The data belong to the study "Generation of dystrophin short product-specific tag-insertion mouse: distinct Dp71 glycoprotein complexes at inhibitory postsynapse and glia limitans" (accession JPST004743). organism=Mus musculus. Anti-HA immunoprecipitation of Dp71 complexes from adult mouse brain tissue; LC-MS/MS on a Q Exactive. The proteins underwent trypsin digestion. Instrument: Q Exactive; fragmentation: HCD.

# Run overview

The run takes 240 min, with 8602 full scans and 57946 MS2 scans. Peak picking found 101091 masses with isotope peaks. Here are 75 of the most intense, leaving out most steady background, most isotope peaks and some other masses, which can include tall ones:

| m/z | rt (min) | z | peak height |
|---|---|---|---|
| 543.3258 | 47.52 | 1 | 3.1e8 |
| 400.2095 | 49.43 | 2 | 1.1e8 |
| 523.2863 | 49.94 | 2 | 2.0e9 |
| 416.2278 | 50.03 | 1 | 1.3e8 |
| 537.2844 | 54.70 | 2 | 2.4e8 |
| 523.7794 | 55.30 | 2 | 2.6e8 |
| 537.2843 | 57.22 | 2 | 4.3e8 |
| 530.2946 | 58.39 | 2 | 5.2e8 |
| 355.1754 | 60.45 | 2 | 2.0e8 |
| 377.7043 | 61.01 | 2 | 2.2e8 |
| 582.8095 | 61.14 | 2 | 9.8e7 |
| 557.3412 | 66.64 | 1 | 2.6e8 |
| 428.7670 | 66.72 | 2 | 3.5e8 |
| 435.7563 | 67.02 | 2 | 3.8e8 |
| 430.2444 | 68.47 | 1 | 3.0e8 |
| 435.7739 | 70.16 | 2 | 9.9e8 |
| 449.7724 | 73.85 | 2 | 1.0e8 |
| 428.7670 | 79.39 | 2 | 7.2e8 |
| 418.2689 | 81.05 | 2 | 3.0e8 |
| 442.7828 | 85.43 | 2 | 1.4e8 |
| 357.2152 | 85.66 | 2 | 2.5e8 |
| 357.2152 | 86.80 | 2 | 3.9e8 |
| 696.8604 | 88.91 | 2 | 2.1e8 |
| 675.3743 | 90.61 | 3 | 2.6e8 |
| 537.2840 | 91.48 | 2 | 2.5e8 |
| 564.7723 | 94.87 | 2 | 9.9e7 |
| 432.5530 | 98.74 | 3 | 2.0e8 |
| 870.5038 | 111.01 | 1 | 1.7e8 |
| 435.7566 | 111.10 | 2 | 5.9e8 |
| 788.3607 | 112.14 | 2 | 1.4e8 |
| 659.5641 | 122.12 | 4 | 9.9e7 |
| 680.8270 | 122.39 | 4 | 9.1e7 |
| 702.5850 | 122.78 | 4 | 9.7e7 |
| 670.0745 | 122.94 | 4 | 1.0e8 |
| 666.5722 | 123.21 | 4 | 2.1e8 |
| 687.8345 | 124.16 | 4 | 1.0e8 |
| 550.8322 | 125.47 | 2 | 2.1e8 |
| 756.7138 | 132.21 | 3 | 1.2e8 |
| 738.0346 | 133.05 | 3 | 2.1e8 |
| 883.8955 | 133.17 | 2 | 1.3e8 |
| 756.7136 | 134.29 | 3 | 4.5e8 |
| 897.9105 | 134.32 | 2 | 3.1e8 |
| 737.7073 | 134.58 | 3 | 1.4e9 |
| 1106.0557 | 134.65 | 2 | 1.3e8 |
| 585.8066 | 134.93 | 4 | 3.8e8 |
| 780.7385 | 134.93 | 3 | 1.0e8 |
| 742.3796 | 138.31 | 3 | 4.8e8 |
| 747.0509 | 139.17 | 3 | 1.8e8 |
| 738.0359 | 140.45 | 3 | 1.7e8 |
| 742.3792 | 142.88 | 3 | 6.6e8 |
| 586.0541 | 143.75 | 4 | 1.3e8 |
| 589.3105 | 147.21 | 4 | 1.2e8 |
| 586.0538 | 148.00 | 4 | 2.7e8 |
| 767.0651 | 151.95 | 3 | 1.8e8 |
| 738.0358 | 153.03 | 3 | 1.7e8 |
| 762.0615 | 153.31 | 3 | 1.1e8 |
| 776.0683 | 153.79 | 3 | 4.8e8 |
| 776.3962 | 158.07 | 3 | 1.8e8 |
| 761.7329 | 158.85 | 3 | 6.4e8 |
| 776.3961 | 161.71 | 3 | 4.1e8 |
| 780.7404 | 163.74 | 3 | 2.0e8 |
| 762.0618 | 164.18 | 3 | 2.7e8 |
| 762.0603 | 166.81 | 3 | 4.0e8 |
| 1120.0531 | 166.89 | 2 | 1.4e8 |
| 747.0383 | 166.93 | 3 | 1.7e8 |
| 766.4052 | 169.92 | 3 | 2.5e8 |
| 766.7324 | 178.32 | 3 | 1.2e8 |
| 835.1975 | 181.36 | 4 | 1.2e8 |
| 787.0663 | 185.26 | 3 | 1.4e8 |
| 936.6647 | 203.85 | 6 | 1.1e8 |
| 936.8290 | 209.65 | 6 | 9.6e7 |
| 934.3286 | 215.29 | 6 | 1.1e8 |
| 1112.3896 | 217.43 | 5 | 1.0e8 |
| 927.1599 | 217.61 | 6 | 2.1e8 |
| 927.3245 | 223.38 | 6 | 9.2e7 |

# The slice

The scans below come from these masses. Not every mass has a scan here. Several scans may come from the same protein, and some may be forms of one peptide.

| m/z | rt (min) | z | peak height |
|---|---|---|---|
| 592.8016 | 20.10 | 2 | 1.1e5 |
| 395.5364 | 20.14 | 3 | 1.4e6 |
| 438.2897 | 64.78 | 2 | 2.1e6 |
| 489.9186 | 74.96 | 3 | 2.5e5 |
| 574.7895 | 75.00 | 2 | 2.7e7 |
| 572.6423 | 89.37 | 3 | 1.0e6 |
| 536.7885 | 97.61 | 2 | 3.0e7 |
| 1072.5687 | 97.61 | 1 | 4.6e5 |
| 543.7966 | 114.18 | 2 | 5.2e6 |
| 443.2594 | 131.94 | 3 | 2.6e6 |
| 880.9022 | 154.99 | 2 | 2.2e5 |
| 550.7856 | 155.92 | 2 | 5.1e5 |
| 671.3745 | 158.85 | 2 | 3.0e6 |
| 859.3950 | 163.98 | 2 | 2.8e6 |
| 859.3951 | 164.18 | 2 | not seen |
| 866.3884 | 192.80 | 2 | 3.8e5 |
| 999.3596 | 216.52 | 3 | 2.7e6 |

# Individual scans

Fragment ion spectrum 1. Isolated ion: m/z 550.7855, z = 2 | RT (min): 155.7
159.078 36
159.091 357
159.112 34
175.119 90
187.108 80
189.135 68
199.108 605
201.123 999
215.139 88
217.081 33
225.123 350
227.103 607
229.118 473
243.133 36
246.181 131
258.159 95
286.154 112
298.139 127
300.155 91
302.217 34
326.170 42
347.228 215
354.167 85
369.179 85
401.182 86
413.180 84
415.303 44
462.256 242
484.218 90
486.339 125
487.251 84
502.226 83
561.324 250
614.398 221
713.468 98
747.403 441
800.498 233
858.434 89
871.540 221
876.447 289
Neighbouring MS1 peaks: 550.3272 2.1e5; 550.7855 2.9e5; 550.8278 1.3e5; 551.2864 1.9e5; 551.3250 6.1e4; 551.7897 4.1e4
Best candidate: [Formyl]-VPEWVDTVK [highly likely, 85%]
Fragment matches: [(246.181, "y2"), (347.228, "y3"), (462.256, "y4"), (561.324, "y5"), (747.403, "y6"), (876.447, "y7"), (487.251, "y8++"), (225.123, "b2"), (354.167, "b3"), (858.434, "y7-H2O"), (326.170, "a3"), (401.182, "internal-WVD"), (413.180, "internal-PEW"), (502.226, "internal-WVDT"), (159.091, "immonium W")]

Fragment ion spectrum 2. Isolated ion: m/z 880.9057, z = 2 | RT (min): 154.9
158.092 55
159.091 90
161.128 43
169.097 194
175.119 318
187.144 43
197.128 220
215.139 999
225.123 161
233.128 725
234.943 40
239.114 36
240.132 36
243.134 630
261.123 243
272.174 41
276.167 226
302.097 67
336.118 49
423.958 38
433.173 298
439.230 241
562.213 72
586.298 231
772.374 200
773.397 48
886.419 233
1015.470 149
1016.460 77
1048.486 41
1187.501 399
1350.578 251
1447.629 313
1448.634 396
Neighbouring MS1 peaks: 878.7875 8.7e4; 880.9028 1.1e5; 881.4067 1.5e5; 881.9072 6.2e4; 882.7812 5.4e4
Best candidate: ELAPYD[Carbamidomethyl]ENWFYTR [more likely than not, 75%]
Fragment matches: [(175.119, "y1"), (276.167, "y2"), (439.230, "y3"), (586.298, "y4"), (772.374, "y5"), (886.419, "y6"), (1015.470, "y7"), (1187.501, "y8"), (1350.578, "y9"), (1447.629, "y10"), (243.134, "b2"), (158.092, "y1-NH3"), (225.123, "b2-H2O"), (215.139, "a2"), (169.097, "internal-AP"), (233.128, "internal-PY-CO"), (261.123, "internal-PY"), (302.097, "internal-D[Carbamidomethyl]E"), (336.118, "internal-YD[Carbamidomethyl]"), (433.173, "internal-PYD[Carbamidomethyl]"), (562.213, "internal-PYD[Carbamidomethyl]E"), (159.091, "immonium W"), (1448.634, "y10 isotope")]

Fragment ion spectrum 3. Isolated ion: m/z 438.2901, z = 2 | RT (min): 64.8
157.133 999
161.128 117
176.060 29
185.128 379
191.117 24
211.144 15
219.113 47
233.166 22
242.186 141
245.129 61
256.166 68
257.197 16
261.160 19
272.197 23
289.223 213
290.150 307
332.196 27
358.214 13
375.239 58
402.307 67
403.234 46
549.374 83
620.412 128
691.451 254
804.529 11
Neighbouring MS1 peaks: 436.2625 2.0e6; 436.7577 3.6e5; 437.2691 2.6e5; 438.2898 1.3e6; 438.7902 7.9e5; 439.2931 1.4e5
Best candidate: ALAAFLKK[Methyl] [about even, 55%] or ALAAFLK[Methyl]K [less likely, 35%]
Same sequence; the site is what is uncertain.
Fragment matches (top candidate): [(161.128, "y1"), (289.223, "y2"), (402.307, "y3"), (549.374, "y4"), (620.412, "y5"), (691.451, "y6"), (804.529, "y7"), (185.128, "b2"), (256.166, "b3"), (272.197, "y2-NH3"), (157.133, "a2"), (191.117, "internal-AF-CO"), (219.113, "internal-AF"), (233.166, "internal-FL-CO"), (242.186, "internal-LK"), (261.160, "internal-FL"), (290.150, "internal-AAF"), (332.196, "internal-AFL"), (403.234, "internal-LAAF")]

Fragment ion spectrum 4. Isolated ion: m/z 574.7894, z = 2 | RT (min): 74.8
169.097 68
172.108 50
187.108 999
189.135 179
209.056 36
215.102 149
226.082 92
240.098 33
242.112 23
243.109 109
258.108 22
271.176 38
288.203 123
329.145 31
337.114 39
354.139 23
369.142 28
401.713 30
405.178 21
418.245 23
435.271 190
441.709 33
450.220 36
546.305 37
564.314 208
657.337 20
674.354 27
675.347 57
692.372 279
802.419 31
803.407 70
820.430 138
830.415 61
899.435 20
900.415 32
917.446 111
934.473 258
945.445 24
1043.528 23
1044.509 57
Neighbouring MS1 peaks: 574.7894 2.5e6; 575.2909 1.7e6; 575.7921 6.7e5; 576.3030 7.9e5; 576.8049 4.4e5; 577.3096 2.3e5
Best candidate: DVNQQEFVR[Methyl] [highly likely, 90%]
Fragment matches: [(189.135, "y1"), (288.203, "y2"), (435.271, "y3"), (564.314, "y4"), (692.372, "y5"), (820.430, "y6"), (934.473, "y7"), (215.102, "b2"), (329.145, "b3"), (172.108, "y1-NH3"), (271.176, "y2-NH3"), (418.245, "y3-NH3"), (546.305, "y4-H2O"), (675.347, "y5-NH3"), (802.419, "y6-H2O"), (803.407, "y6-NH3"), (401.713, "y6-H2O++"), (917.446, "y7-NH3"), (187.108, "a2"), (240.098, "internal-QE-H2O"), (243.109, "internal-NQ"), (258.108, "internal-QE"), (405.178, "internal-QEF")]

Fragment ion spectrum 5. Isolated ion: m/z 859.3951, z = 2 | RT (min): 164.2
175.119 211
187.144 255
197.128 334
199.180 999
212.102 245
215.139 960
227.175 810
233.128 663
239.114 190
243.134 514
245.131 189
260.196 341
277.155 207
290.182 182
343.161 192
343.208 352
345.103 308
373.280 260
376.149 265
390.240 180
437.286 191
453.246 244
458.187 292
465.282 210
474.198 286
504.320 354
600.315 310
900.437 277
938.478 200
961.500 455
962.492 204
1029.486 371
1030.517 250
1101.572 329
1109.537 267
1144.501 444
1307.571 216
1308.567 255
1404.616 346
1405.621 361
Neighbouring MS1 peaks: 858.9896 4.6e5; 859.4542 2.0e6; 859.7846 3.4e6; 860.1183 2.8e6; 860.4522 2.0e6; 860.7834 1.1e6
Best candidate: ELAPYDENWFYTR[Methyl] [about even, 45%]
Fragment matches: [(290.182, "y2"), (453.246, "y3"), (600.315, "y4"), (900.437, "y6"), (1029.486, "y7"), (1144.501, "y8"), (1307.571, "y9"), (1404.616, "y10"), (243.134, "b2"), (215.139, "a2"), (376.149, "internal-PYD"), (1308.567, "y9 isotope"), (1405.621, "y10 isotope")]

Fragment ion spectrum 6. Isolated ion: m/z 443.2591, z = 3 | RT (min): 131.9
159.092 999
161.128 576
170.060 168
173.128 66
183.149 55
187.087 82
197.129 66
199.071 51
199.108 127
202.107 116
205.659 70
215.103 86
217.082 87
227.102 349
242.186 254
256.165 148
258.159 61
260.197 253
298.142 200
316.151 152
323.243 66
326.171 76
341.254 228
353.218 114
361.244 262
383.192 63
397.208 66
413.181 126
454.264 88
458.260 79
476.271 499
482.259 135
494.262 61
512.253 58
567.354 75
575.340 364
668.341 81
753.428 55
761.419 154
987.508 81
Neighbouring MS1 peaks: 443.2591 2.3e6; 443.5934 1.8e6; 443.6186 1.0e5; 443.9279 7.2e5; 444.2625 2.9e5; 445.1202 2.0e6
Best candidate: not identified

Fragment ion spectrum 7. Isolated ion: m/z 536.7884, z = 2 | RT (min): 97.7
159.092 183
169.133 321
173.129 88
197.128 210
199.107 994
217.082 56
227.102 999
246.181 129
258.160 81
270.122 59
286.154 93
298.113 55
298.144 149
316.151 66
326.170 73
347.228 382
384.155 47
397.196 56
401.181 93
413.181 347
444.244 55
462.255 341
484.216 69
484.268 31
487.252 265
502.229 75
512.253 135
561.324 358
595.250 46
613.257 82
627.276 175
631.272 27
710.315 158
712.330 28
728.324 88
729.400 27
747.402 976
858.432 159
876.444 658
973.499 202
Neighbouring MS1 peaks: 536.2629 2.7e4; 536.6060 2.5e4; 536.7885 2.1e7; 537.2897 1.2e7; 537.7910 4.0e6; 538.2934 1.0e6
Relative to scan 1, this peptide measures about 27.99 Da lighter. Recurring here: that scan's y2, y3, y4, y5, y6, y7 and y8++. Shifted by that mass: that scan's b2 to 197.128, b3 to 326.170.
Best candidate: VPEWVDTVK [almost certain, 99%]
Fragment matches: [(246.181, "y2"), (347.228, "y3"), (462.255, "y4"), (561.324, "y5"), (747.402, "y6"), (876.444, "y7"), (973.499, "y8"), (487.252, "y8++"), (197.128, "b2"), (326.170, "b3"), (512.253, "b4"), (444.244, "y4-H2O"), (858.432, "y7-H2O"), (169.133, "a2"), (199.107, "internal-PE-CO"), (217.082, "internal-DT"), (227.102, "internal-PE"), (258.160, "internal-WV-CO"), (286.154, "internal-WV"), (316.151, "internal-VDT"), (401.181, "internal-WVD"), (413.181, "internal-PEW"), (502.229, "internal-WVDT"), (627.276, "internal-PEWVD"), (728.324, "internal-PEWVDT"), (159.092, "immonium W")]

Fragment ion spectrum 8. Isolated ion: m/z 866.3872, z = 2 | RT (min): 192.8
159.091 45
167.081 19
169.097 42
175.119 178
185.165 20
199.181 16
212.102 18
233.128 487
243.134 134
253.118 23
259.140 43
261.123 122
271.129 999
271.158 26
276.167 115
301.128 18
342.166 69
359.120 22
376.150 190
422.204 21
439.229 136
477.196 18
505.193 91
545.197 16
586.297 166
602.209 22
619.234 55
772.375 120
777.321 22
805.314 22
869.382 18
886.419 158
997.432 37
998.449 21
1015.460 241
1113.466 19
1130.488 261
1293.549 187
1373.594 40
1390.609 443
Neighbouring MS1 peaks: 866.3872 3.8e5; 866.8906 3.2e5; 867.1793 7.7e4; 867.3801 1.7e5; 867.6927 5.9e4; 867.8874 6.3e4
Best candidate: [Formyl]-ELAPYDENWFYTR [highly likely, 90%]
Fragment matches: [(175.119, "y1"), (276.167, "y2"), (439.229, "y3"), (586.297, "y4"), (772.375, "y5"), (886.419, "y6"), (1015.460, "y7"), (1130.488, "y8"), (1390.609, "y10"), (271.129, "b2"), (342.166, "b3"), (1293.549, "b10"), (259.140, "y2-NH3"), (422.204, "y3-NH3"), (1113.466, "y8-NH3"), (253.118, "b2-H2O"), (243.134, "a2"), (169.097, "internal-AP"), (233.128, "internal-PY-CO"), (261.123, "internal-PY"), (301.128, "internal-NW"), (359.120, "internal-DEN"), (376.150, "internal-PYD"), (505.193, "internal-PYDE"), (545.197, "internal-DENW"), (619.234, "internal-PYDEN"), (805.314, "internal-PYDENW"), (159.091, "immonium W")]

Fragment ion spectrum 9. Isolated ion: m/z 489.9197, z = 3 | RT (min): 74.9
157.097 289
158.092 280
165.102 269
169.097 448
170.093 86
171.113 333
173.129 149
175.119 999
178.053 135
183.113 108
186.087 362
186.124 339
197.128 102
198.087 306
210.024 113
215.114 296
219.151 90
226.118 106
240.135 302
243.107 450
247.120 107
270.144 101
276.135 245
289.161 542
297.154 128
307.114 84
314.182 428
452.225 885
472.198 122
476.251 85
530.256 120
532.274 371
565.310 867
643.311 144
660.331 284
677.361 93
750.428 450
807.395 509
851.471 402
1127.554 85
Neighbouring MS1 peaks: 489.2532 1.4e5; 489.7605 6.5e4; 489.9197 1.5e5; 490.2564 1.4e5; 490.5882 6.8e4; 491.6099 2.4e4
Best candidate: GGAGVGSMTK[Carbamidomethyl]IYGGR [highly likely, 90%]
Fragment matches: [(175.119, "y1"), (289.161, "y3"), (452.225, "y4"), (565.310, "y5"), (750.428, "y6"), (851.471, "y7"), (677.361, "y13++"), (186.087, "b3"), (243.107, "b4"), (215.114, "y2-NH3"), (158.092, "a3"), (157.097, "internal-GV")]

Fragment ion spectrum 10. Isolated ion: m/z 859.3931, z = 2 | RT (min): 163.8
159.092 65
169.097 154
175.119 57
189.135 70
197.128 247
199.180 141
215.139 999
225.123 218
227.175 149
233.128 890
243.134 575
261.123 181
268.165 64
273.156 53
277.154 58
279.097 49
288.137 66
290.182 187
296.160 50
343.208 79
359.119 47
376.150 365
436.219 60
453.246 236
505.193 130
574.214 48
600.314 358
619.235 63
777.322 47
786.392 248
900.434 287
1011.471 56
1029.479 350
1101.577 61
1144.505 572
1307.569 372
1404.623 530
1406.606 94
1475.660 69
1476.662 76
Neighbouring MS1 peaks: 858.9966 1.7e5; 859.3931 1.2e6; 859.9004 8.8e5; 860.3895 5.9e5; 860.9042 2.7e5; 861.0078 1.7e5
Best candidate: ELAPYDENWFYTR[Methyl] [highly likely, 90%]
Fragment matches: [(189.135, "y1"), (290.182, "y2"), (453.246, "y3"), (600.314, "y4"), (786.392, "y5"), (900.434, "y6"), (1029.479, "y7"), (1144.505, "y8"), (1307.569, "y9"), (1404.623, "y10"), (1475.660, "y11"), (243.134, "b2"), (273.156, "y2-NH3"), (436.219, "y3-NH3"), (1011.471, "y7-H2O"), (225.123, "b2-H2O"), (296.160, "b3-H2O"), (215.139, "a2"), (169.097, "internal-AP"), (233.128, "internal-PY-CO"), (261.123, "internal-PY"), (279.097, "internal-YD"), (359.119, "internal-DEN"), (376.150, "internal-PYD"), (505.193, "internal-PYDE"), (619.235, "internal-PYDEN"), (159.092, "immonium W"), (1476.662, "y11 isotope")]

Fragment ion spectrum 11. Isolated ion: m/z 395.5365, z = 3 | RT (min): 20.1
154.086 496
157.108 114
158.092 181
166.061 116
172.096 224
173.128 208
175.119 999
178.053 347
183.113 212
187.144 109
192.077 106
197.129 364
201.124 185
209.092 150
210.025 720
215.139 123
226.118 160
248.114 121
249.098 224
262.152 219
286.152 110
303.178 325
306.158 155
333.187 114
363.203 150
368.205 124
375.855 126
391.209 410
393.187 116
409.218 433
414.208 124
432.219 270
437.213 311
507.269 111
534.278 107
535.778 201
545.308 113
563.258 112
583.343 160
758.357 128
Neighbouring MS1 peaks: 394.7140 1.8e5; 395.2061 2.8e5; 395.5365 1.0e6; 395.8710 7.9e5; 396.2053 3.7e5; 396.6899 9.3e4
Best candidate: NGVRPS[Formyl]HFSR [highly likely, 85%]
Fragment matches: [(175.119, "y1"), (262.152, "y2"), (409.218, "y3"), (758.357, "y6"), (507.269, "y8++"), (535.778, "y9++"), (157.108, "y1-H2O"), (158.092, "y1-NH3"), (391.209, "y3-H2O")]

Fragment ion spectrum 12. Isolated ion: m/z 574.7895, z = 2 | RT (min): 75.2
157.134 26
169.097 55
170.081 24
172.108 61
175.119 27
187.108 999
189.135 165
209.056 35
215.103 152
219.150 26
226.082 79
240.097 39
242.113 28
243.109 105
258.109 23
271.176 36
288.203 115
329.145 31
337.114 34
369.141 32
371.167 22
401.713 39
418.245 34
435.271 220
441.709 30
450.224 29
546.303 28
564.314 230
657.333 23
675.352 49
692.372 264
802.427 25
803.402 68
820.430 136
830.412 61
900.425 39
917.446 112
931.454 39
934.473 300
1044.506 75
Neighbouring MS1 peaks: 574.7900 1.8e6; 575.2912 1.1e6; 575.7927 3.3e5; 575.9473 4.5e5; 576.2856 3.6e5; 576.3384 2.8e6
The same precursor as scan 4 and at about the same time. Shared peaks include that scan's b3, y1, y2, y3, y4, y5, y6 and y7.
Best candidate: DVNQQEFVR[Methyl] [highly likely, 90%]
Fragment matches: [(189.135, "y1"), (288.203, "y2"), (435.271, "y3"), (564.314, "y4"), (692.372, "y5"), (820.430, "y6"), (934.473, "y7"), (215.103, "b2"), (329.145, "b3"), (172.108, "y1-NH3"), (271.176, "y2-NH3"), (418.245, "y3-NH3"), (546.303, "y4-H2O"), (675.352, "y5-NH3"), (802.427, "y6-H2O"), (803.402, "y6-NH3"), (401.713, "y6-H2O++"), (917.446, "y7-NH3"), (187.108, "a2"), (240.097, "internal-QE-H2O"), (243.109, "internal-NQ"), (258.109, "internal-QE"), (371.167, "internal-NQQ")]

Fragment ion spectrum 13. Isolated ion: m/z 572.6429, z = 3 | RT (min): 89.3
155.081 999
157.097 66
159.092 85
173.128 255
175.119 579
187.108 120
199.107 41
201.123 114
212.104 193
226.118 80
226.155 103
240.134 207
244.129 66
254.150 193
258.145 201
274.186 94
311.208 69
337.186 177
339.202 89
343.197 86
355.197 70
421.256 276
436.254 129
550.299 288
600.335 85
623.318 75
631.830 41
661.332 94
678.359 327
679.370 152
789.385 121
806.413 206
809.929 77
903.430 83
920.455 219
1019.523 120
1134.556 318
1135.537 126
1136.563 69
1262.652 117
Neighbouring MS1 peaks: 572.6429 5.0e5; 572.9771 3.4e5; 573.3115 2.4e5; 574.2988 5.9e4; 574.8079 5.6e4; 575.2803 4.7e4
Best candidate: PGVTVKDVNQQEFVR [almost certain, 99%]
Fragment matches: [(175.119, "y1"), (274.186, "y2"), (421.256, "y3"), (550.299, "y4"), (678.359, "y5"), (806.413, "y6"), (920.455, "y7"), (1019.523, "y8"), (1134.556, "y9"), (1262.652, "y10"), (631.830, "y10++"), (809.929, "y14++"), (155.081, "b2"), (254.150, "b3"), (355.197, "b4"), (661.332, "y5-NH3"), (789.385, "y6-NH3"), (903.430, "y7-NH3"), (623.318, "y10-NH3++"), (337.186, "b4-H2O"), (436.254, "b5-H2O"), (679.370, "b7-H2O"), (226.155, "a3"), (157.097, "internal-GV"), (173.128, "internal-VT-CO"), (201.123, "internal-VT"), (240.134, "internal-GVT-H2O"), (244.129, "internal-KD"), (258.145, "internal-GVT"), (343.197, "internal-VKD")]

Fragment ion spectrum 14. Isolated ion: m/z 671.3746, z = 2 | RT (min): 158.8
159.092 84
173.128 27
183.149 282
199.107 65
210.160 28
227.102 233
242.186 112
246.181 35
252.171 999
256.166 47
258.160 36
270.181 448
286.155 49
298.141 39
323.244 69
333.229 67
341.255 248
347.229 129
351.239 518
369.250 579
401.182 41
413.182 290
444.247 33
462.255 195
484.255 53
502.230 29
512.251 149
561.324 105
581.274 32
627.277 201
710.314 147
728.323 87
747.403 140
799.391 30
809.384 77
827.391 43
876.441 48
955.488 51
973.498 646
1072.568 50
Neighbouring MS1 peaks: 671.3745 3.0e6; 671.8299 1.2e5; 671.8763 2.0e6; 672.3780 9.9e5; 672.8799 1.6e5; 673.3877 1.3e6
Against scan 1, this peptide measures about 241.18 Da heavier. Shared peaks include that scan's y2, y3, y4, y5, y6 and y7.
Best candidate: [Formyl]-LKVPEWVDTVK [highly likely, 85%]
Fragment matches: [(246.181, "y2"), (347.229, "y3"), (462.255, "y4"), (561.324, "y5"), (747.403, "y6"), (876.441, "y7"), (973.498, "y8"), (1072.568, "y9"), (270.181, "b2"), (369.250, "b3"), (444.247, "y4-H2O"), (955.488, "y8-H2O"), (252.171, "b2-H2O"), (351.239, "b3-H2O"), (242.186, "a2"), (341.255, "a3"), (199.107, "internal-PE-CO"), (227.102, "internal-PE"), (258.160, "internal-WV-CO"), (286.155, "internal-WV"), (401.182, "internal-WVD"), (413.182, "internal-PEW"), (502.230, "internal-WVDT"), (512.251, "internal-VPEW"), (627.277, "internal-PEWVD"), (728.323, "internal-PEWVDT"), (159.092, "immonium W")]

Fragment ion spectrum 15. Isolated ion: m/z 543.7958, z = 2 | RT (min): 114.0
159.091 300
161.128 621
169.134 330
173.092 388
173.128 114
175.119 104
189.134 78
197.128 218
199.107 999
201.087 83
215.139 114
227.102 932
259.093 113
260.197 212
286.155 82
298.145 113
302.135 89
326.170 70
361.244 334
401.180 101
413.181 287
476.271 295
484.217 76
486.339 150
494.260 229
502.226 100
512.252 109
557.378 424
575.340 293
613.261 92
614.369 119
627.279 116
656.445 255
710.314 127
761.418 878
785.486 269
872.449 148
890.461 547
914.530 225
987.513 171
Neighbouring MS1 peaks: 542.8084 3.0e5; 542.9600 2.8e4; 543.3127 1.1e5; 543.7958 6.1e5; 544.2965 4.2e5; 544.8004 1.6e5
Best candidate: unassigned

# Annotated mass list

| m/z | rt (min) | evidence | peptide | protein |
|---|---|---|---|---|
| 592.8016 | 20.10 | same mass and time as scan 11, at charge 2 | NGVRPS[Formyl]HFSR | Rps19 |
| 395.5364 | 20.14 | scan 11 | NGVRPS[Formyl]HFSR | Rps19 |
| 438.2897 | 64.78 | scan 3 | ALAAFLKK[Methyl] (site uncertain) | Rps19 |
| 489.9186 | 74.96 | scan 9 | GGAGVGSMTK[Carbamidomethyl]IYGGR | Rps19 |
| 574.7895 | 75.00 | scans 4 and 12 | DVNQQEFVR[Methyl] | Rps19 |
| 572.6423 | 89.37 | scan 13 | PGVTVKDVNQQEFVR | Rps19 |
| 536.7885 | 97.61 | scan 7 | VPEWVDTVK | Rps19 |
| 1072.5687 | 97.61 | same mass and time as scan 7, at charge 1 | VPEWVDTVK | Rps19 |
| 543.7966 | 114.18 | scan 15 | not assigned | - |
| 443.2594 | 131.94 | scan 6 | not assigned | - |
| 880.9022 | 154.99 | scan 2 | ELAPYD[Carbamidomethyl]ENWFYTR (uncertain) | Rps19, if the peptide is right |
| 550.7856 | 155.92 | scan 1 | [Formyl]-VPEWVDTVK | Rps19 |
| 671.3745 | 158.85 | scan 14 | [Formyl]-LKVPEWVDTVK | Rps19 |
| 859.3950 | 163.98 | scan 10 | ELAPYDENWFYTR[Methyl] | Rps19 |
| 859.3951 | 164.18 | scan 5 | ELAPYDENWFYTR[Methyl] (only a guess) | Rps19, if the peptide is right |
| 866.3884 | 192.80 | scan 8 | [Formyl]-ELAPYDENWFYTR | Rps19 |
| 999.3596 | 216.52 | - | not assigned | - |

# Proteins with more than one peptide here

- Scans 1, 3, 4, 7, 8, 9, 10, 11, 12, 13 and 14: 8 peptides of Small ribosomal subunit protein eS19 (Rps19, Q9CZX8). These scans cover residues 2-24, 28-38, 44-56, 68-82 and 85-94 of its 145 residues. Scans 2 and 5 may belong here too.